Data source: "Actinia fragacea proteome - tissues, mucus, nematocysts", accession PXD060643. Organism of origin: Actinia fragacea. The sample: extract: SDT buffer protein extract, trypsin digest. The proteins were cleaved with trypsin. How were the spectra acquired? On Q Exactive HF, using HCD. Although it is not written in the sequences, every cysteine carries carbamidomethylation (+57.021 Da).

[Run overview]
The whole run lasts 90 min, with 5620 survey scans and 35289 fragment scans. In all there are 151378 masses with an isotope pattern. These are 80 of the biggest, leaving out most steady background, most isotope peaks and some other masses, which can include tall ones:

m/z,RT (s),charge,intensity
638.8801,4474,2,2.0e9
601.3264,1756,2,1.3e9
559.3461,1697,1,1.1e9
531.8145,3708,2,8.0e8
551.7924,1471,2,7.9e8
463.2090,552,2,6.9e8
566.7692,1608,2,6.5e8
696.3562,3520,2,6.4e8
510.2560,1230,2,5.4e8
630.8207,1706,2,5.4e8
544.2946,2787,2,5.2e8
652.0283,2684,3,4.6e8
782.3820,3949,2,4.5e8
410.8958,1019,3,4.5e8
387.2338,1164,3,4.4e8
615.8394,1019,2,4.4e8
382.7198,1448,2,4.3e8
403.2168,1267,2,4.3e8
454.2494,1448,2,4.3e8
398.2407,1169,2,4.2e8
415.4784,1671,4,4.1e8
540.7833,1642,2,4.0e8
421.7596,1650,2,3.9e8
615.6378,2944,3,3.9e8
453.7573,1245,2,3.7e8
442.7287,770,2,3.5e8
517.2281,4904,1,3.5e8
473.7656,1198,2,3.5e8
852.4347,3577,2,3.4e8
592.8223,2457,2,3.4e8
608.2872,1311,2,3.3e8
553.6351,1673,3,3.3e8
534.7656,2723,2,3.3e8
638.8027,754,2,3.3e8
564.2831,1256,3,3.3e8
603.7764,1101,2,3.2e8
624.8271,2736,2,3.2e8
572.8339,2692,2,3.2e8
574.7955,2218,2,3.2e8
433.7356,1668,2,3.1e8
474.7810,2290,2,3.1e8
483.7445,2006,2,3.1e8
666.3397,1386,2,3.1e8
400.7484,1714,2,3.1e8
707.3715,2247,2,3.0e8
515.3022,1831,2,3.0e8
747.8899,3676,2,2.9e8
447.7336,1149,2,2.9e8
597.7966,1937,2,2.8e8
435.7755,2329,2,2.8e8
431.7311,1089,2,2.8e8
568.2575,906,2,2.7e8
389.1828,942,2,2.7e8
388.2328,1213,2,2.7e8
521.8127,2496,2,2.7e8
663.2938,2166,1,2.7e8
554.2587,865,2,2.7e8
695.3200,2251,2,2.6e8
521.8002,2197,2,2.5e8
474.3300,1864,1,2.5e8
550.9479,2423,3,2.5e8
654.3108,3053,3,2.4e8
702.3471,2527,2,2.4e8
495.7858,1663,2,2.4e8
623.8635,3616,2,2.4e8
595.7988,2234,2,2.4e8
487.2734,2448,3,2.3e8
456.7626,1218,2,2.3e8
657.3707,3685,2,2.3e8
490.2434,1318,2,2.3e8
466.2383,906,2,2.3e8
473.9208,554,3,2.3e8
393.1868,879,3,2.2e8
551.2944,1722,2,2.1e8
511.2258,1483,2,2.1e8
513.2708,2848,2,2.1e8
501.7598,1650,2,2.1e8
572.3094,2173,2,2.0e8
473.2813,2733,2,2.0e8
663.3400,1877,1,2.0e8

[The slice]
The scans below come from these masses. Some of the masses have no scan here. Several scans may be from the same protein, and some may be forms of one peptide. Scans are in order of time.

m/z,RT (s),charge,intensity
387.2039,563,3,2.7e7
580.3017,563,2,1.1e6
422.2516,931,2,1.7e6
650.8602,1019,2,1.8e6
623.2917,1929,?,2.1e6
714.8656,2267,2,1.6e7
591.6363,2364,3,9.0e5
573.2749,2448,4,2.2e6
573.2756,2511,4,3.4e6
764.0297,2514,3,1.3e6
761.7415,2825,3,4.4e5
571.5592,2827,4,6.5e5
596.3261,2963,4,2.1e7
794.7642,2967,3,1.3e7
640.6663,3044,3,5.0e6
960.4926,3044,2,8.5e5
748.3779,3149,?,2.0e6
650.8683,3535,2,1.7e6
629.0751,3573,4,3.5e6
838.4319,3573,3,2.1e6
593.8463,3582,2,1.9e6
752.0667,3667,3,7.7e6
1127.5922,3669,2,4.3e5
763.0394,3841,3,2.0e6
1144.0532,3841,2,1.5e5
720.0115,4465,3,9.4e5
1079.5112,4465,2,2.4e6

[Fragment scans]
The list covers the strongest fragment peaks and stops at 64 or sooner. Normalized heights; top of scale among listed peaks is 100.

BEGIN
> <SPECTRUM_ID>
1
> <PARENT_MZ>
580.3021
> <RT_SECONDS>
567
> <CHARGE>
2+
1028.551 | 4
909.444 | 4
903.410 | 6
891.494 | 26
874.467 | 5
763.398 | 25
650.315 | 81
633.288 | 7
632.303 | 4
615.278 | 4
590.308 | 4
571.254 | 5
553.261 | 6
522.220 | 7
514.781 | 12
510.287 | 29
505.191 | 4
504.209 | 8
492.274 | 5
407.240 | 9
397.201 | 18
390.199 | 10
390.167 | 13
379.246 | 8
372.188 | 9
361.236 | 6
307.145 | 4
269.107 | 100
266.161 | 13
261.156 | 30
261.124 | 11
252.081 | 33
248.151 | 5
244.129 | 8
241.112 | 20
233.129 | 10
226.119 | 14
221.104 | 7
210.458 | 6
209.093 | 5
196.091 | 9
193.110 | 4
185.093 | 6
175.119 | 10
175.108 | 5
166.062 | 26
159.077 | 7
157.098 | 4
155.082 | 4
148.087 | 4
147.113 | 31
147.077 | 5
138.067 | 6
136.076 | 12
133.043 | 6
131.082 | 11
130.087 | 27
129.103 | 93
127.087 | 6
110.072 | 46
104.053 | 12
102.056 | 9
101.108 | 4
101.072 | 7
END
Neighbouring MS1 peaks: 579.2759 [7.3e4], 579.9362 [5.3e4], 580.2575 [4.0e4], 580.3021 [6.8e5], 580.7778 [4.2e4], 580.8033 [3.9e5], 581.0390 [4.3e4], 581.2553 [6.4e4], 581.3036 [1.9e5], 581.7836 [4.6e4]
Top candidate: MHKIPYENK
Probability: 99%
From: Failed axon connections homolog (LOC116292858, A0A6P8HM51, Actinia tenebrosa)
Annotated peaks:
269.107	b2
129.103	y1-18
650.315	y5
110.072	imm. H
147.113	y1
261.156	y2
510.287	b4
130.087	y1-17
891.494	y7
763.398	y6
241.112	a2
397.201	b3
266.161	int. HK
390.167	int. PYE
136.076	imm. Y
514.781	y8^2+
104.053	imm. M
261.124	int. PY
390.199	y3
233.129	int. PY-28
102.056	imm. E
372.188	y3-18
244.129	y2-17
504.209	int. PYEN
379.246	int. HKI
633.288	y5-17
553.261	y4
492.274	b4-18
874.467	y7-17
590.308	b5-17
101.108	imm. K
632.303	y5-18
1028.551	y8

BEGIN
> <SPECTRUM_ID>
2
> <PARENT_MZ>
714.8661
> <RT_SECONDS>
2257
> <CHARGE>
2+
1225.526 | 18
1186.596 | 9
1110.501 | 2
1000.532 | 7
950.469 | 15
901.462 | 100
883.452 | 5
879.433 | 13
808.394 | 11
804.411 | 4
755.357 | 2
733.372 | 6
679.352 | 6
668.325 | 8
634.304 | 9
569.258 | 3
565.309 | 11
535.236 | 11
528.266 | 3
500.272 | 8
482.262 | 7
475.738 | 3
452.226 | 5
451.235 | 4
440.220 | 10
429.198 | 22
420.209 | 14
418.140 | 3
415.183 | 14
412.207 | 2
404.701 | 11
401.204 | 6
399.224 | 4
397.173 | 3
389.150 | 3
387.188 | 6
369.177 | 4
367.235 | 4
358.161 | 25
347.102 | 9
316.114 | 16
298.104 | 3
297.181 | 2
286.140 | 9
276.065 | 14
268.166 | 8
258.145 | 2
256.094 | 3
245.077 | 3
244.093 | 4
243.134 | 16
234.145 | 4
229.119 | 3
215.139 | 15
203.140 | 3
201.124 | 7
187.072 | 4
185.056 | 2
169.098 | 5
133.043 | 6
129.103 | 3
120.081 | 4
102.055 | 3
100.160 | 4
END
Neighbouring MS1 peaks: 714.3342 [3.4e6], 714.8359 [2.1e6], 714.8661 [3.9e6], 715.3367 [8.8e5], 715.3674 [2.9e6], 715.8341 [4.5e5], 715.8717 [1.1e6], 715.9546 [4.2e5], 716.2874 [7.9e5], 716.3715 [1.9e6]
Top candidate: IEDAVPAVVDGESK
Probability: 99%
From: Failed axon connections homolog (LOC116292858, A0A6P8HM51, Actinia tenebrosa)
Annotated peaks:
901.462	y9
358.161	b3
429.198	b4
243.134	b2
316.114	int. EDA
215.139	a2
420.209	y4
415.183	int. EDAV
535.236	y5
286.140	int. DAV
1186.596	y12
634.304	y6
500.272	a5
268.166	int. AVP
482.262	int. PAVVD
1000.532	y10
401.204	a4
733.372	y7
169.098	int. PA
883.452	y9-18
367.235	int. VPAV
187.072	int. DA
451.235	y9^2+
234.145	y2
804.411	y8
528.266	b5
102.055	imm. E
298.104	int. EDA-18
129.103	y1-18
245.077	int. ED

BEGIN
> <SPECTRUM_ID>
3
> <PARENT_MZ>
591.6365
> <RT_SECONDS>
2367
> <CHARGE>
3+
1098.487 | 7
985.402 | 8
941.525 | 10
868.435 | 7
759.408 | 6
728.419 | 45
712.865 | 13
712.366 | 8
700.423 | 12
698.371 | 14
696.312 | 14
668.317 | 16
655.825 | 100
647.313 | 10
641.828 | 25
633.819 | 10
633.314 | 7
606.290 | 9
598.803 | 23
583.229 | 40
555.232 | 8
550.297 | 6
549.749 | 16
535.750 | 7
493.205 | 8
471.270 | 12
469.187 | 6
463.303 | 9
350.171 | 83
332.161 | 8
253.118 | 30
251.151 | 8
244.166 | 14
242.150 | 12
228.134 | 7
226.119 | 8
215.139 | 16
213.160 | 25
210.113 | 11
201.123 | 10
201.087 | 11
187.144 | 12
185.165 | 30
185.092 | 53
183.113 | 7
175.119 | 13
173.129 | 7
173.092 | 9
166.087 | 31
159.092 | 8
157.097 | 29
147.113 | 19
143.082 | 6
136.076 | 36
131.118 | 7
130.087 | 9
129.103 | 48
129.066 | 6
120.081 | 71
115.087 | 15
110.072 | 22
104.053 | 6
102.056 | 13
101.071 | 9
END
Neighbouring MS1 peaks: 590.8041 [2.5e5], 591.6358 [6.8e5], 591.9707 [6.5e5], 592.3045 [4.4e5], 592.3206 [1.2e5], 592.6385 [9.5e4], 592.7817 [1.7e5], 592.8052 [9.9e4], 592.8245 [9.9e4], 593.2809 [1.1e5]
Top candidate: VILHQHPPCNNIPSF
Probability: 99%
From: Failed axon connections homolog (LOC116292858, A0A6P8HM51, Actinia tenebrosa)
Annotated peaks:
655.825	b11^2+
350.171	y3
120.081	imm. F
185.092	int. PS
728.419	b6
583.229	int. PPCNN
166.087	y1
185.165	a2
253.118	y2
157.097	int. PS-28
213.160	b2
598.803	b10^2+
110.072	imm. H
696.312	int. PPCNNI
712.865	b12^2+ isotope
700.423	a6
647.313	b11-17^2+
463.303	b4
101.071	imm. Q
251.151	int. LH
712.366	b12^2+
332.161	y3-18
228.134	int. NI
469.187	int. PPCN

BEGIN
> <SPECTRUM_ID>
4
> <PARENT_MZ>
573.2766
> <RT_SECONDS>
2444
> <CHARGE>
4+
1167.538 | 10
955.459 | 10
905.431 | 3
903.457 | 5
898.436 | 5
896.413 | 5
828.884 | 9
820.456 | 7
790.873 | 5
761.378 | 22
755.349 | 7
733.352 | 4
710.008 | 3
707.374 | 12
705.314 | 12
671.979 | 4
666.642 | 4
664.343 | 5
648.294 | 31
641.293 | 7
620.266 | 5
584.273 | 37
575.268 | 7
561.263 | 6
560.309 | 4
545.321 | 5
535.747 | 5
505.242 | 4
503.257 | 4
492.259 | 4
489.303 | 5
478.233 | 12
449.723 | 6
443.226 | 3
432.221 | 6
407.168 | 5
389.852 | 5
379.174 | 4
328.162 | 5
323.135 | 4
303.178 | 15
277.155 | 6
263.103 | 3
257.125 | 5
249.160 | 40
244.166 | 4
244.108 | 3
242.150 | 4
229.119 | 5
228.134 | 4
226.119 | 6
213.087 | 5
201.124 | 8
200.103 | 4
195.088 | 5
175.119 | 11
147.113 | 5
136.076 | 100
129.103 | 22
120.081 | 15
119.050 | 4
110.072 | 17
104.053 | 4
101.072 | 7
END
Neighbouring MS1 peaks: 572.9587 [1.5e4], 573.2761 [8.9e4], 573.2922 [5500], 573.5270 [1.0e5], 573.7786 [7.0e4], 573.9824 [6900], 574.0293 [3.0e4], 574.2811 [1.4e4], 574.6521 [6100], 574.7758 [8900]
Top candidate: YLN[Deamidated]NKFDLNPDGHLSEEQR
Probability: 45%
Other contenders: YLNN[Deamidated]KFDLNPDGHLSEEQR, probability 40%
From: Failed axon connections homolog (LOC116292858, A0A6P8HM51, Actinia tenebrosa)
Annotated peaks (best match):
136.076	imm. Y
249.160	a2
584.273	y10^2+
648.294	y5
761.378	y6
110.072	imm. H
303.178	y2
120.081	imm. F
478.233	y8^2+
175.119	y1
955.459	y8
1167.538	y10
828.884	y14^2+
201.124	int. LS
641.293	y11^2+
575.268	y10-18^2+
101.072	imm. Q
755.349	y13^2+
277.155	b2
561.263	y4
432.221	y3
449.723	y7^2+
195.088	int. GH
229.119	int. LN[Deamidated]
535.747	y9^2+
896.413	b7
213.087	int. PD
389.852	y10^3+
407.168	int. PDGH
898.436	y7
671.979	y17^3+
228.134	int. LN
505.242	int. N[Deamidated]NKF
263.103	int. FD

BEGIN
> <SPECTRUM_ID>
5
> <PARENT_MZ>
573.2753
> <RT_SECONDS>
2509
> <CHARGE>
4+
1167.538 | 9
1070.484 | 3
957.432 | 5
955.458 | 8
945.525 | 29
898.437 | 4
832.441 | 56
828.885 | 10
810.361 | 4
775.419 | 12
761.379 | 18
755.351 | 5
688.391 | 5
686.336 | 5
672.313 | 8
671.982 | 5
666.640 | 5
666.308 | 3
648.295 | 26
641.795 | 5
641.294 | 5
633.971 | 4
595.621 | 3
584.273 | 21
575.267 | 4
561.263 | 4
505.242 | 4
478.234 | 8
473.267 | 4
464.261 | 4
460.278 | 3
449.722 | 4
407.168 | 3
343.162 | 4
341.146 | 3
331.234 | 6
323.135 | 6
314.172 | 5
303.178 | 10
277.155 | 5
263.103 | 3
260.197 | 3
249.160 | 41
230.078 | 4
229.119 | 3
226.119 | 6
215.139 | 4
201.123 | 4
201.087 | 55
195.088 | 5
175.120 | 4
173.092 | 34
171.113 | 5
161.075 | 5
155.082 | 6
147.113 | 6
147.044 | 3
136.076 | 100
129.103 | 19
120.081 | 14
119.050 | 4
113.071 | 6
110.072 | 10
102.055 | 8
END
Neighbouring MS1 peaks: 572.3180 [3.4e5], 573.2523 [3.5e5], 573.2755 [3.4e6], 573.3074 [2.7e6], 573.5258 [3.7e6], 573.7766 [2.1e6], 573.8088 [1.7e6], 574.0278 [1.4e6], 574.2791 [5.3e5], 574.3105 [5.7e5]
Top candidate: YLN[Deamidated]NKFDLNPDGHLSEEQR
Probability: 45%
Other contenders: YLNN[Deamidated]KFDLNPDGHLSEEQR, probability 35%; YLNNKFDLNPDGHLSEEQR at M+1, probability 5%
From: Failed axon connections homolog (LOC116292858, A0A6P8HM51, Actinia tenebrosa)
Annotated peaks (best match):
136.076	imm. Y
249.160	a2
648.295	y5
584.273	y10^2+
761.379	y6
120.081	imm. F
828.885	y14^2+
110.072	imm. H
303.178	y2
1167.538	y10
478.234	y8^2+
672.313	y17^3+ isotope
955.458	y8
102.055	imm. E
277.155	b2
755.351	y13^2+
671.982	y17^3+
195.088	int. GH
641.795	y11^2+ isotope
641.294	y11^2+
449.722	y7^2+
175.120	y1
201.123	int. LS
230.078	int. N[Deamidated]N
575.267	y10-18^2+
505.242	int. N[Deamidated]NKF
898.437	y7
343.162	int. LN[Deamidated]N
561.263	y4
263.103	int. FD
229.119	int. LN[Deamidated]
407.168	int. PDGH
595.621	y15^3+
1070.484	y9

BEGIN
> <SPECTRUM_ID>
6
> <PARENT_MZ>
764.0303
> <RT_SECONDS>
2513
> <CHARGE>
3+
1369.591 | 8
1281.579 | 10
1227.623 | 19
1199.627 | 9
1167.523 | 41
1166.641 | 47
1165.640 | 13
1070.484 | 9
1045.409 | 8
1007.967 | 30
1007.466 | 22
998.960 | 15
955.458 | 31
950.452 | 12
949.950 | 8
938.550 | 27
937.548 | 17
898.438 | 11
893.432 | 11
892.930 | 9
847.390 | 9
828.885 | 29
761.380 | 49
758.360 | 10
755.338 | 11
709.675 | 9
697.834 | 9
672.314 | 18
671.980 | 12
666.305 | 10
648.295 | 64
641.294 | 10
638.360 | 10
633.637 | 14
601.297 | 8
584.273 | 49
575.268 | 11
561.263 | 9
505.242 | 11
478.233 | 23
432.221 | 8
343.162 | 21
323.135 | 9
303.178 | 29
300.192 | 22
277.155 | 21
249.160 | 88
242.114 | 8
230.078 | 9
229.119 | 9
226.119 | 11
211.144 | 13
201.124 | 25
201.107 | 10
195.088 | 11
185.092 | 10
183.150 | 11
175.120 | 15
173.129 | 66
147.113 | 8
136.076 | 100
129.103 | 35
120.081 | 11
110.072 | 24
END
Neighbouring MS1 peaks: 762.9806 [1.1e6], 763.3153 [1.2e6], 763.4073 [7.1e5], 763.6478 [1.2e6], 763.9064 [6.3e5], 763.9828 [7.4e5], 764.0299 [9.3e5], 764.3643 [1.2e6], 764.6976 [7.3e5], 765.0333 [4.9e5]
Top candidate: YLN[Deamidated]NKFDLNPDGHLSEEQR
Probability: 35%
Other contenders: YLNN[Deamidated]KFDLNPDGHLSEEQR, probability 30%
From: Failed axon connections homolog (LOC116292858, A0A6P8HM51, Actinia tenebrosa), if the peptide is right
Annotated peaks (best match):
136.076	imm. Y
249.160	a2
173.129	int. LS-28
648.295	y5
761.380	y6
584.273	y10^2+
955.458	y8
1007.967	y17^2+ isotope
828.885	y14^2+
303.178	y2
201.124	int. LS
110.072	imm. H
478.233	y8^2+
1007.466	y17^2+
277.155	b2
343.162	int. LN[Deamidated]N
672.314	y17^3+ isotope
175.120	y1
998.960	y17-17^2+
633.637	y16^3+
950.452	y16^2+ isotope
671.980	y17^3+
893.432	y15^2+ isotope
575.268	y10-18^2+
195.088	int. GH
898.438	y7
505.242	int. N[Deamidated]NKF
120.081	imm. F
641.294	y11^2+
1281.579	y11
758.360	parent-17^3+
561.263	y4
697.834	y12^2+
229.119	int. LN[Deamidated]
1070.484	y9
230.078	int. N[Deamidated]N
892.930	y15^2+
709.675	y18^3+
949.950	y16^2+
432.221	y3

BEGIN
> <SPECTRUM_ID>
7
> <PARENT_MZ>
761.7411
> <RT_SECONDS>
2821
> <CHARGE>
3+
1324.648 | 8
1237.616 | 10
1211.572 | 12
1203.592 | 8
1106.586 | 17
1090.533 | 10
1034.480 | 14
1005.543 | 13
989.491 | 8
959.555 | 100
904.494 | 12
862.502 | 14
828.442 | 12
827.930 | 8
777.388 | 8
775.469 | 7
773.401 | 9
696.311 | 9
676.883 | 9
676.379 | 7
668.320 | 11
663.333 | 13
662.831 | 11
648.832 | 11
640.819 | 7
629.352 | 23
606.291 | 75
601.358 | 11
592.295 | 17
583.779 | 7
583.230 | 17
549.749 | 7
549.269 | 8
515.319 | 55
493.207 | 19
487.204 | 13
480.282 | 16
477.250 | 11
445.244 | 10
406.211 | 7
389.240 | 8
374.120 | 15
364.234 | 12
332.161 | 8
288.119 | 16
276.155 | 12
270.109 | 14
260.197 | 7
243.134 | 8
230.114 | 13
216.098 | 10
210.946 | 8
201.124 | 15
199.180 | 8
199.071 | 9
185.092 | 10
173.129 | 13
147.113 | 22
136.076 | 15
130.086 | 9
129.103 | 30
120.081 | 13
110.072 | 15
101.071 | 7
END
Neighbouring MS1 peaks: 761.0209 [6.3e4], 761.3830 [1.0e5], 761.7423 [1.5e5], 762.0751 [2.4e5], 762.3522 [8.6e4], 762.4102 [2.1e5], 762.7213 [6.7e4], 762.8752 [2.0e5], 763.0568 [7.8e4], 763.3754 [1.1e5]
Top candidate: ILHQHPPCNNIPSFLPASLK
Probability: 99%
From: Failed axon connections homolog (LOC116292858, A0A6P8HM51, Actinia tenebrosa)
Annotated peaks:
959.555	y9
606.291	b10^2+
515.319	y5
129.103	y1-18
629.352	b5
147.113	y1
583.230	int. PPCNN
480.282	y9^2+
110.072	imm. H
201.124	y4-17^2+
862.502	y8
120.081	imm. F
663.333	b11^2+ isotope
364.234	b3
1211.572	b10
601.358	a5
662.831	b11^2+
185.092	int. PS
445.244	int. IPSF
696.311	int. PPCNNI
130.086	y1-17
549.269	b9^2+
827.930	y15^2+
332.161	int. PSF
199.180	a2
1324.648	b11
101.071	imm. Q
775.469	y7
260.197	y2

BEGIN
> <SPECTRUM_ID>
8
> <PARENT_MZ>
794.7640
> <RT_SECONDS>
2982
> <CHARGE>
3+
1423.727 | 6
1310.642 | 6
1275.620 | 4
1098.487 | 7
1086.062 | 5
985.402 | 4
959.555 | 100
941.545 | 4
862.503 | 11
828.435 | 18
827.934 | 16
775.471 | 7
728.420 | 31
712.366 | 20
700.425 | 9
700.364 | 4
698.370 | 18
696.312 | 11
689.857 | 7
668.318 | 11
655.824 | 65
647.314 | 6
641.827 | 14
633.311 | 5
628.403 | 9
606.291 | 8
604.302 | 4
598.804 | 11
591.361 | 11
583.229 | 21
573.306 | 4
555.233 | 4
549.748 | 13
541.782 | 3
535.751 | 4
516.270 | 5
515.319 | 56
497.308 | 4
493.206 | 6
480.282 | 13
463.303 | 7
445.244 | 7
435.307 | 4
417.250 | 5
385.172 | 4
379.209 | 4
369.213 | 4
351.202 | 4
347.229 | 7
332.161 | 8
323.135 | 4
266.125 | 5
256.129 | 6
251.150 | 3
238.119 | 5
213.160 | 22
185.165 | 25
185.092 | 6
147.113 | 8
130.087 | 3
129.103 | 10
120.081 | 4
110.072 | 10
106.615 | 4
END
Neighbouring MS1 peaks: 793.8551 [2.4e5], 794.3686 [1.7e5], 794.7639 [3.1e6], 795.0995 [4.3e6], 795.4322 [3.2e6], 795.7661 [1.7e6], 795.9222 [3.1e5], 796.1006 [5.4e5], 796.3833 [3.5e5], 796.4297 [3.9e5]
Against scan 7, this peptide measures about 99.07 Da heavier. Shared peaks include scan 7's y1, y5, y7, y8, y9, y9^2+ and y15^2+. Moved by the same mass, divided by the ion's charge: that scan's b3 to 463.303 (b4 here), b5 to 728.420 (b6 here), b9^2+ to 598.804 (b10^2+ here), b10 to 1310.642 (b11 here), b10^2+ to 655.824 (b11^2+ here).
Top candidate: VILHQHPPCNNIPSFLPASLK
Probability: 99%
From: Failed axon connections homolog (LOC116292858, A0A6P8HM51, Actinia tenebrosa)
Annotated peaks:
959.555	y9
655.824	b11^2+
515.319	y5
728.420	b6
185.165	a2
213.160	b2
583.229	int. PPCNN
712.366	b12^2+
828.435	y15^2+ isotope
827.934	y15^2+
480.282	y9^2+
696.312	int. PPCNNI
862.503	y8
598.804	b10^2+
591.361	b5
110.072	imm. H
129.103	y1-18
700.425	a6
628.403	y6
332.161	int. PSF
147.113	y1
347.229	y3
775.471	y7
463.303	b4
445.244	int. IPSF
256.129	int. PAS
1310.642	b11
647.314	b11-17^2+
1423.727	b12
185.092	int. PS
238.119	int. PAS-18
516.270	int. LHQH
266.125	int. HQ
369.213	int. LPAS
379.209	int. LHQ
120.081	imm. F
435.307	a4
941.545	y9-18
497.308	y5-18
251.150	int. LH
541.782	b9^2+
130.087	y1-17

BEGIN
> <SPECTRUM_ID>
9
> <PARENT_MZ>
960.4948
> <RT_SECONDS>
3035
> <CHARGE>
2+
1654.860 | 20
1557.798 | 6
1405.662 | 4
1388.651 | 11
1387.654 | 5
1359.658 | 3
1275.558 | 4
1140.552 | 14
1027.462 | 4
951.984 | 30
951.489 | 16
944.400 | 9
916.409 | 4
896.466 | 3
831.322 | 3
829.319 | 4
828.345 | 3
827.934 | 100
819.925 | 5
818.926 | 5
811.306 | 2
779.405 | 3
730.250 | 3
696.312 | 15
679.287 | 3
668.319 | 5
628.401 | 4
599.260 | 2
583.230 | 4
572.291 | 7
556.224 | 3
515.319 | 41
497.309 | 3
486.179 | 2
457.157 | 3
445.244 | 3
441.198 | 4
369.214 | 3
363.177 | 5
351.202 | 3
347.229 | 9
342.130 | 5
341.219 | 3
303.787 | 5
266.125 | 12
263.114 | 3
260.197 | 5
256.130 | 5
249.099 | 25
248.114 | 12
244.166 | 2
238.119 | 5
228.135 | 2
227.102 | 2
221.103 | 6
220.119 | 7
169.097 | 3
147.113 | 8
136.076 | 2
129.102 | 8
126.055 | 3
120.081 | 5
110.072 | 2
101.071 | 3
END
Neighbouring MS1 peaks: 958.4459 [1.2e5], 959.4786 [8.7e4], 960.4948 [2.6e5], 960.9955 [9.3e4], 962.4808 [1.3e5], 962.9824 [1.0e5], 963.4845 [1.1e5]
Compared with scan 7, this peptide measures about 363.23 Da lighter. The peaks in common include that scan's y1, y2, y5 and y15^2+. Moved by the same mass: that scan's b5 to 266.125 (b2 here).
Top candidate: QHPPCNNIPSFLPASLK
Probability: 99%
From: Failed axon connections homolog (LOC116292858, A0A6P8HM51, Actinia tenebrosa)
Annotated peaks:
827.934	y15^2+
515.319	y5
951.984	parent-17^2+
249.099	b2-17
1654.860	y15
951.489	parent-18^2+
696.312	int. PPCNNI
266.125	b2
248.114	b2-18
1388.651	b12-17
347.229	y3
944.400	b8-17
129.102	y1-18
147.113	y1
1557.798	y14
256.130	int. PAS
260.197	y2
818.926	y15-18^2+
120.081	imm. F
238.119	int. PAS-18
1387.654	b12-18
363.177	b3
1405.662	b12
628.401	y6
583.230	int. PPCNN
1275.558	b11-17
497.309	y5-18
779.405	y14^2+
101.071	a1
369.214	int. LPAS
896.466	y16^2+
445.244	int. IPSF
831.322	b7-17
169.097	int. PA
110.072	imm. H
228.135	int. NI
599.260	int. PCNNI
486.179	int. PCNN

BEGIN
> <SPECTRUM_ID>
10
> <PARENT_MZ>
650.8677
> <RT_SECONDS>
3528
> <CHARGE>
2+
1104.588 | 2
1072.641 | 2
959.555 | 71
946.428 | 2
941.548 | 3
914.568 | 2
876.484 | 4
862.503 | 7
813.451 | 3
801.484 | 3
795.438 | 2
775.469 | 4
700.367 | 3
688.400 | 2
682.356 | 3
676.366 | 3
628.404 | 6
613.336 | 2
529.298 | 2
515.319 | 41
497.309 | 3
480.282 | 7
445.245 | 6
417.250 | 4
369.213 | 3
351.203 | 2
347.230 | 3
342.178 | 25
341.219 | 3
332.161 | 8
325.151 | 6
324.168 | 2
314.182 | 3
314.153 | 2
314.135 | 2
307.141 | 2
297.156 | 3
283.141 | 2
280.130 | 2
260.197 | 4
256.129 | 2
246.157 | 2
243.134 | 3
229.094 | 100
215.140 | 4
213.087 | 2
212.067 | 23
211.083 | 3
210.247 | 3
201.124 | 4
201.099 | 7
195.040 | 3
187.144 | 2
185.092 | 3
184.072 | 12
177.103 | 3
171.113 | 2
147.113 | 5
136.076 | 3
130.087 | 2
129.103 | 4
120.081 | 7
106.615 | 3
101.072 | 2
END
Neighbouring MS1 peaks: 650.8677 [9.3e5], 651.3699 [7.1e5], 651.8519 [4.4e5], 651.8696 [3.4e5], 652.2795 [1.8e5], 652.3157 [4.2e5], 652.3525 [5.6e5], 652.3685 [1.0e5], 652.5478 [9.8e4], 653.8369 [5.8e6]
Relative to scan 9, the neutral mass is about 619.25 Da lighter. The peaks in common include scan 9's y1, y2, y3, y5 and y6.
Top candidate: NNIPSFLPASLK
Probability: 99%
From: Failed axon connections homolog (LOC116292858, A0A6P8HM51, Actinia tenebrosa)
Annotated peaks:
229.094	b2
959.555	y9
515.319	y5
342.178	b3
212.067	b2-17
332.161	int. PSF
480.282	y9^2+
201.099	a2
120.081	imm. F
862.503	y8
325.151	b3-17
445.245	int. IPSF
628.404	y6
147.113	y1
129.103	y1-18
775.469	y7
260.197	y2
201.124	int. SL
941.548	y9-18
185.092	int. PS
314.182	a3
497.309	y5-18
347.230	y3
369.213	int. LPAS
211.083	b2-18
324.168	b3-18
1072.641	y10
613.336	int. PSFLPA
130.087	y1-17
256.129	int. PAS

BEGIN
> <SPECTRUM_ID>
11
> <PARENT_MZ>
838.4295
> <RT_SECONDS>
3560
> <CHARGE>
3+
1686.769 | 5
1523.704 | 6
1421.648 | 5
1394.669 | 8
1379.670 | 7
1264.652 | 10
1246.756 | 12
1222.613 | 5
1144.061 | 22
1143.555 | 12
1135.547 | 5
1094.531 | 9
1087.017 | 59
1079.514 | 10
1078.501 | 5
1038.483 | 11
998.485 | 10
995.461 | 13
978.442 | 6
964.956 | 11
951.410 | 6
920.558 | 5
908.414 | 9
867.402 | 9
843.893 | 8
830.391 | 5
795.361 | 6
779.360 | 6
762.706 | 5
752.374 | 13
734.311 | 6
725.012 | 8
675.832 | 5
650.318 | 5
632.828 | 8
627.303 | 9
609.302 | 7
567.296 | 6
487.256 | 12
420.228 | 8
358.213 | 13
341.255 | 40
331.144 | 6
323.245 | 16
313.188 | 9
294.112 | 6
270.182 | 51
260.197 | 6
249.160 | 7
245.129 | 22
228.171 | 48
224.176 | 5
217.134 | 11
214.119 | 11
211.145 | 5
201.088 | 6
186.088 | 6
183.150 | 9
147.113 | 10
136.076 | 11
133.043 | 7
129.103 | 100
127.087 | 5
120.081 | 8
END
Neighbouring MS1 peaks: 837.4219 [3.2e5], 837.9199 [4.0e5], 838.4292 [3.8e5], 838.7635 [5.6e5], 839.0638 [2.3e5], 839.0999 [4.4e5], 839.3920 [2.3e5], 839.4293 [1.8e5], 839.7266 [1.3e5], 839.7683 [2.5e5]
Top candidate: VKLPFIEYEGDKVQDANFCIK
Probability: 99%
From: Failed axon connections homolog (LOC116292858, A0A6P8HM51, Actinia tenebrosa)
Annotated peaks:
129.103	y1-18
1087.017	y18^2+
228.171	b2
341.255	b3
245.129	int. PF
1144.061	y19^2+ isotope
323.245	b3-18
995.461	y8
358.213	int. LPF
752.374	y6
1143.555	y19^2+
487.256	int. PFIE
217.134	int. PF-28
964.956	y16^2+
136.076	imm. Y
1038.483	y17^2+
147.113	y1
867.402	y7
908.414	y15^2+
1094.531	y9
420.228	y3
725.012	y18^3+
1394.669	y12
120.081	imm. F
843.893	y14^2+
133.043	imm. C(cam)
567.296	y4
260.197	y2
779.360	int. PFIEYE
1523.704	y13
978.442	y8-17
186.088	int. AN
650.318	int. PFIEY
1078.501	y18-17^2+
1686.769	y14
211.145	b2-17
762.706	y19^3+
1222.613	y10

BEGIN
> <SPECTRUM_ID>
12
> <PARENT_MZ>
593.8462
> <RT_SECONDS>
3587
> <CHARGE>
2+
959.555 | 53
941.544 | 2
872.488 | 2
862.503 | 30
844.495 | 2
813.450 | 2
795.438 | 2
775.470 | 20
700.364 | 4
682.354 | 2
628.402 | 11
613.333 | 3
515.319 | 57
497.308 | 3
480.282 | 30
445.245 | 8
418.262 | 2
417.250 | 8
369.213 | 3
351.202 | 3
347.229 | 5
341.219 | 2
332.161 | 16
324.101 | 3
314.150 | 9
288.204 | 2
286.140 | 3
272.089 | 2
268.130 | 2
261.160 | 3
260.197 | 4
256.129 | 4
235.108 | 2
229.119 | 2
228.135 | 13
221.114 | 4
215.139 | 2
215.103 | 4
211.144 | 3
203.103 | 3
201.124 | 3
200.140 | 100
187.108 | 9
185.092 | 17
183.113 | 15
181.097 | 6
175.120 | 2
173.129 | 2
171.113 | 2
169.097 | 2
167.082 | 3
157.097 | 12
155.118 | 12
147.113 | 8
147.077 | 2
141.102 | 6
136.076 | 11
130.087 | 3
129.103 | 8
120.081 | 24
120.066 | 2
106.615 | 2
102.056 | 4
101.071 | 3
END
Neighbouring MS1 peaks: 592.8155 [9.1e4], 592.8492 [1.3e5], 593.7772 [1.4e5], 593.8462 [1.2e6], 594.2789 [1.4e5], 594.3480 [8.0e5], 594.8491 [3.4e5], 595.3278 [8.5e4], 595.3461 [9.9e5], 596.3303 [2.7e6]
Against scan 10, this peptide measures about 114.04 Da lighter. Recurring here: that scan's y2, y3, y5, y6, y7, y8, y9 and y9^2+. Shifted by that mass: that scan's b3 to 228.135 (b2 here).
Top candidate: NIPSFLPASLK
Probability: 99%
From: Failed axon connections homolog (LOC116292858, A0A6P8HM51, Actinia tenebrosa)
Annotated peaks:
200.140	a2
515.319	y5
959.555	y9
862.503	y8
480.282	y9^2+
120.081	imm. F
775.470	y7
185.092	int. PS
332.161	int. PSF
183.113	int. SL-18
228.135	b2
157.097	int. PS-28
628.402	y6
314.150	int. PSF-18
129.103	y1-18
445.245	int. IPSF
147.113	y1
141.102	int. PA-28
347.229	y3
256.129	int. PAS
260.197	y2
167.082	int. PS-18
130.087	y1-17
201.124	int. SL
613.333	int. PSFLPA
369.213	int. LPAS
497.308	y5-18
211.144	int. IP
261.160	int. FL
941.544	y9-18
173.129	int. SL-28
169.097	int. PA
235.108	int. SF
844.495	y8-18
418.262	y4

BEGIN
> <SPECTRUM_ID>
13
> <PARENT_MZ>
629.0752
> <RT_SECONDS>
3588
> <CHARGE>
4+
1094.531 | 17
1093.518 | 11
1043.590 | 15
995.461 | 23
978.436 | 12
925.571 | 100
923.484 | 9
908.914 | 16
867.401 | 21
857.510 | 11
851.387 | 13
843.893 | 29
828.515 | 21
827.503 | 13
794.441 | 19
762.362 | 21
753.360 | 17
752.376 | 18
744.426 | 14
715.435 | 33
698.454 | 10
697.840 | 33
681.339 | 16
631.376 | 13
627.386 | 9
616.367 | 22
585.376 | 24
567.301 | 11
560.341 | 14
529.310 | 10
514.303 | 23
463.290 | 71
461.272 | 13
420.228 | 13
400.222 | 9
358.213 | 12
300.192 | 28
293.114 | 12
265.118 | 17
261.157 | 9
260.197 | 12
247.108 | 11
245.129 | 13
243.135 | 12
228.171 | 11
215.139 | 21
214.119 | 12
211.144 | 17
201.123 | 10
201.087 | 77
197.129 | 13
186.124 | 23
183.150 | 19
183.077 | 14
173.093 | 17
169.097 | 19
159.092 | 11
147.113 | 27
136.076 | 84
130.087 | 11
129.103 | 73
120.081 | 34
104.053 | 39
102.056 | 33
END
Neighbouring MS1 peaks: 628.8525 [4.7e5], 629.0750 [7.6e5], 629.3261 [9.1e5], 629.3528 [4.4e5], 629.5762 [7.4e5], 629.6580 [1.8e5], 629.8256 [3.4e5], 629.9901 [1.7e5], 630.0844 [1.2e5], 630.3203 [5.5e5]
The same neutral mass as scan 11, at another charge and at about the same time. The peaks in common include that scan's y2, y3, y4, y6, y7, y8, y9 and y14^2+.
Top candidate: VKLPFIEYEGDKVQDANFCIK
Probability: 99%
From: Failed axon connections homolog (LOC116292858, A0A6P8HM51, Actinia tenebrosa)
Annotated peaks:
136.076	imm. Y
129.103	y1-18
120.081	imm. F
697.840	y12^2+
102.056	imm. E
843.893	y14^2+
147.113	y1
585.376	b5
995.461	y8
867.401	y7
762.362	y13^2+
752.376	y6
1094.531	y9
211.144	b2-17
753.360	y13-18^2+
681.339	y5
827.503	b7
420.228	y3
978.436	y8-17
260.197	y2
358.213	int. LPF
567.301	y4
130.087	y1-17
228.171	b2
698.454	b6
400.222	int. GDKV

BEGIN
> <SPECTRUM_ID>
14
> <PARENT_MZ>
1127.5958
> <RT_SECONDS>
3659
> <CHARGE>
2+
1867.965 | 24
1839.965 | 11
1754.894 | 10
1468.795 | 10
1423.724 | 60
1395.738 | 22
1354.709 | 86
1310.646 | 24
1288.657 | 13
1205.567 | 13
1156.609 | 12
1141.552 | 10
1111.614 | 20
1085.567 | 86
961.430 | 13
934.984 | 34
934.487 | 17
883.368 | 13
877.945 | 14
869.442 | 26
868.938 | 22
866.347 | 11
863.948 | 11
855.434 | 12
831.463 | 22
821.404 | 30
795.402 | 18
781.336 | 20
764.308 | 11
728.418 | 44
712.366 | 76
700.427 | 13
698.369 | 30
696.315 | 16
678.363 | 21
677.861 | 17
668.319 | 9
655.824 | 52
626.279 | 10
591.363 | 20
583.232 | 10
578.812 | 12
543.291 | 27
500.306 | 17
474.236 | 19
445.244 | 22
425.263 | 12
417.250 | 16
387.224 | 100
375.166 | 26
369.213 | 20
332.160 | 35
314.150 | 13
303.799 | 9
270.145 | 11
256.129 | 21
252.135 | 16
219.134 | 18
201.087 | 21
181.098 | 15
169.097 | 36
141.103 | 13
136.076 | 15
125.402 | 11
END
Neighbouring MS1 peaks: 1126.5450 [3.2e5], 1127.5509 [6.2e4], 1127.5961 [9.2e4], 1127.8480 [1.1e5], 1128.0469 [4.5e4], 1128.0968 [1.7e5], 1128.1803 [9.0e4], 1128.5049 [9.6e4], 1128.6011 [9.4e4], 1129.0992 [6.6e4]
Against scan 8, the neutral mass is about 128.09 Da lighter. Recurring here: that scan's b5, b6, b11, b11^2+, b12 and b12^2+. Moved by the same mass: that scan's y3 to 219.134 (y2 here), y5 to 387.224 (y4 here), y6 to 500.306 (y5 here), y9 to 831.463 (y8 here).
Top candidate: VILHQHPPCNNIPSFLPASL
Probability: 90%
From: Failed axon connections homolog (LOC116292858, A0A6P8HM51, Actinia tenebrosa)
Annotated peaks:
387.224	y4
712.366	b12^2+
1423.724	b12
655.824	b11^2+
728.418	b6
332.160	int. PSF
934.984	b16^2+ isotope
869.442	b15-17^2+
1867.965	b16
1310.646	b11
1395.738	a12
831.463	y8
445.244	int. IPSF
868.938	b15-18^2+
256.129	int. PAS
591.363	b5
369.213	y4-18
795.402	b14-18^2+
219.134	y2
500.306	y5
934.487	b16^2+
696.315	int. PPCNNI
877.945	b15^2+
314.150	int. PSF-18
700.427	a6
1839.965	a16
1754.894	b15
583.232	int. PPCNN

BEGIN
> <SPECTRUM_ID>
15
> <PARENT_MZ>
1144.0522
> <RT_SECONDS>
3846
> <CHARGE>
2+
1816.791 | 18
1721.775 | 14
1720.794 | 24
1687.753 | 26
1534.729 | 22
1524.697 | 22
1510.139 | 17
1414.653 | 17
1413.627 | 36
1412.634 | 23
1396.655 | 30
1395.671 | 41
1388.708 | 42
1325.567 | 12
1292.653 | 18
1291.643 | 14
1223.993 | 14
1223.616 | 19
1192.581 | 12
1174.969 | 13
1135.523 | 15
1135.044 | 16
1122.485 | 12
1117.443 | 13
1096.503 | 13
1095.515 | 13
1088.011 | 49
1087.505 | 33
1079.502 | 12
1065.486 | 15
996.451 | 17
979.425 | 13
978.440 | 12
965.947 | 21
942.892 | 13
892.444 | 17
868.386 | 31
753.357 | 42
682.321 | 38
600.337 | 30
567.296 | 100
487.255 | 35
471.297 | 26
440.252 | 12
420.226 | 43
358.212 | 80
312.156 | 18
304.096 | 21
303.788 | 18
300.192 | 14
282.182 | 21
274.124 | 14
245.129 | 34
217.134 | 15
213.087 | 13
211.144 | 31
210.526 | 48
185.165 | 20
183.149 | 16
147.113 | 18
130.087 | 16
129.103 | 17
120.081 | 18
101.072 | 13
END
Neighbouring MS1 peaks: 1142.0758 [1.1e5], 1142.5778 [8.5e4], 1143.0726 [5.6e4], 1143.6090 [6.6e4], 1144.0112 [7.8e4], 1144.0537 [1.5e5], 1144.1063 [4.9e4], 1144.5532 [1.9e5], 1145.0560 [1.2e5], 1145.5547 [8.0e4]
Relative to scan 11, this peptide measures about 226.18 Da lighter. Shared peaks include that scan's y1, y3 and y4. Shifted by that mass: scan 11's y10 to 996.451 (y8 here).
Top candidate: LPFIEYEGDKVQDAN[Deamidated]FCIK
Probability: 99%
From: Failed axon connections homolog (LOC116292858, A0A6P8HM51, Actinia tenebrosa)
Annotated peaks:
567.296	y4
358.212	b3
1088.011	y18^2+ isotope
420.226	y3
753.357	y6
1395.671	y12
682.321	y5
487.255	int. PFIE
245.129	int. PF
1087.505	y18^2+
868.386	y7
211.144	b2
600.337	b5
471.297	b4
1687.753	y14
1720.794	b15
1524.697	y13
1534.729	b13
1223.616	y10
120.081	imm. F
1292.653	b11 isotope
1816.791	y15
147.113	y1
129.103	y1-18
996.451	y8
892.444	b7
1135.044	parent-18^2+
130.087	y1-17
183.149	a2
1135.523	parent-17^2+
217.134	int. PF-28
1291.643	b11
274.124	int. CI
101.072	imm. Q
1095.515	y9
979.425	y8-17
978.440	y8-18
1192.581	b10

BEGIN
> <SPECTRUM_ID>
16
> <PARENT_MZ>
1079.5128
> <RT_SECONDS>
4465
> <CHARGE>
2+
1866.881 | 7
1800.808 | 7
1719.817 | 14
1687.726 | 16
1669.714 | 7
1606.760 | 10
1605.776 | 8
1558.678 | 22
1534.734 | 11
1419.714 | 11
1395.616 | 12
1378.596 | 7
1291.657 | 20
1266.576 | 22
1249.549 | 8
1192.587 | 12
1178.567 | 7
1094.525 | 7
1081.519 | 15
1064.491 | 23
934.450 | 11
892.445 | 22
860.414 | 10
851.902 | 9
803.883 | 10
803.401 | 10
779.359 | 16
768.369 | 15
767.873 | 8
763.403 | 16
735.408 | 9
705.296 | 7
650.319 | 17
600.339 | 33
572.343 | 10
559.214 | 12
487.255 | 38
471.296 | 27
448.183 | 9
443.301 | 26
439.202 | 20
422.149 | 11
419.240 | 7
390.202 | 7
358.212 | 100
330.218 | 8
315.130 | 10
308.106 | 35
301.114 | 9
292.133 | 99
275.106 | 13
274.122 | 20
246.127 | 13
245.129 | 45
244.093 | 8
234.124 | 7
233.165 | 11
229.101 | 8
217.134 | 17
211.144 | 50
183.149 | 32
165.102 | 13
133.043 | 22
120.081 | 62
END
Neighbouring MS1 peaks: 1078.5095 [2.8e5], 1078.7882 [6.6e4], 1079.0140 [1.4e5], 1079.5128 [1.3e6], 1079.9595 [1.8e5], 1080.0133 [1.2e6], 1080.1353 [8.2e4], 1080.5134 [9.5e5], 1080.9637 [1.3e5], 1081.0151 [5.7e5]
Relative to scan 15, this peptide measures about 129.08 Da lighter. Recurring here: that scan's b2, b3, b4, b5, b7, b10, b11 and b13. Shifted by that mass: scan 15's y10 to 1094.525 (y9 here), y12 to 1266.576 (y11 here), y13 to 1395.616 (y12 here), y14 to 1558.678 (y13 here), y15 to 1687.726 (y14 here).
Top candidate: LPFIEYEGDKVQDANFCI
Probability: 99%
From: Failed axon connections homolog (LOC116292858, A0A6P8HM51, Actinia tenebrosa)
Annotated peaks:
358.212	b3
292.133	y2
120.081	imm. F
211.144	b2
245.129	int. PF
487.255	int. PFIE
308.106	int. FC
600.339	b5
183.149	a2
471.296	b4
443.301	a4
1064.491	b9
133.043	imm. C(cam)
1266.576	y11
892.445	b7
1558.678	y13
1291.657	b11
274.122	y2-18
439.202	y3
650.319	int. PFIEY
217.134	int. PF-28
1687.726	y14
763.403	b6
779.359	int. PFIEYE
1719.817	b15
1395.616	y12
1192.587	b10
1419.714	b12
422.149	int. NFC
1534.734	b13
803.401	b14^2+
315.130	int. QDA
572.343	a5
860.414	b15^2+
735.408	a6
448.183	int. DANF
851.902	b15-17^2+
301.114	int. DAN
244.093	int. QD
330.218	a3
1605.776	b14
1249.549	y11-17
767.873	b13^2+
1094.525	y9
1800.808	y15
1866.881	b16
390.202	int. FIE
1378.596	y12-17
1669.714	y14-18

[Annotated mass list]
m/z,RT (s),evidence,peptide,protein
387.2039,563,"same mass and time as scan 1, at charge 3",MHKIPYENK,Failed axon connections homolog (A0A6P8HM51)
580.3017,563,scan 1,MHKIPYENK,Failed axon connections homolog (A0A6P8HM51)
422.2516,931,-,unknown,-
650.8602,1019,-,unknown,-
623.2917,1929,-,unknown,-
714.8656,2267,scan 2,IEDAVPAVVDGESK,Failed axon connections homolog (A0A6P8HM51)
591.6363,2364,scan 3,VILHQHPPCNNIPSF,Failed axon connections homolog (A0A6P8HM51)
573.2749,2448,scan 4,YLN[Deamidated]NKFDLNPDGHLSEEQR (site uncertain),Failed axon connections homolog (A0A6P8HM51)
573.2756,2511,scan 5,YLN[Deamidated]NKFDLNPDGHLSEEQR (modification uncertain),Failed axon connections homolog (A0A6P8HM51)
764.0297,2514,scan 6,YLN[Deamidated]NKFDLNPDGHLSEEQR (only a guess),"Failed axon connections homolog (A0A6P8HM51), if the peptide is right"
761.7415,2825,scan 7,ILHQHPPCNNIPSFLPASLK,Failed axon connections homolog (A0A6P8HM51)
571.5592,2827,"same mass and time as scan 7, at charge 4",ILHQHPPCNNIPSFLPASLK,Failed axon connections homolog (A0A6P8HM51)
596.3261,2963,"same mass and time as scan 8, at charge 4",VILHQHPPCNNIPSFLPASLK,Failed axon connections homolog (A0A6P8HM51)
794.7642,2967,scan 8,VILHQHPPCNNIPSFLPASLK,Failed axon connections homolog (A0A6P8HM51)
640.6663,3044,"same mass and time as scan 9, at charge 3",QHPPCNNIPSFLPASLK,Failed axon connections homolog (A0A6P8HM51)
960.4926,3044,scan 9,QHPPCNNIPSFLPASLK,Failed axon connections homolog (A0A6P8HM51)
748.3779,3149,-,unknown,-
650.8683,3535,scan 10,NNIPSFLPASLK,Failed axon connections homolog (A0A6P8HM51)
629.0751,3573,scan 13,VKLPFIEYEGDKVQDANFCIK,Failed axon connections homolog (A0A6P8HM51)
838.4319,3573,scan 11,VKLPFIEYEGDKVQDANFCIK,Failed axon connections homolog (A0A6P8HM51)
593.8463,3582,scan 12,NIPSFLPASLK,Failed axon connections homolog (A0A6P8HM51)
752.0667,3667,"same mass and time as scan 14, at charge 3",VILHQHPPCNNIPSFLPASL,Failed axon connections homolog (A0A6P8HM51)
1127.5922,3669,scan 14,VILHQHPPCNNIPSFLPASL,Failed axon connections homolog (A0A6P8HM51)
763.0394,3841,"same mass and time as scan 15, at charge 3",LPFIEYEGDKVQDAN[Deamidated]FCIK,Failed axon connections homolog (A0A6P8HM51)
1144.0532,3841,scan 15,LPFIEYEGDKVQDAN[Deamidated]FCIK,Failed axon connections homolog (A0A6P8HM51)
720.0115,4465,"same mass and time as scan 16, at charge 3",LPFIEYEGDKVQDANFCI,Failed axon connections homolog (A0A6P8HM51)
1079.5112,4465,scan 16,LPFIEYEGDKVQDANFCI,Failed axon connections homolog (A0A6P8HM51)

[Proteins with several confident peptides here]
- Scans 1, 2, 3, 4, 5, 7, 8, 9, 10, 11, 12, 13, 14, 15 and 16: 13 peptides of Failed axon connections homolog (LOC116292858, A0A6P8HM51, Actinia tenebrosa). These scans cover residues 42-55, 66-86, 93-101 and 111-150 of its 402 residues. Scan 6 may belong here too.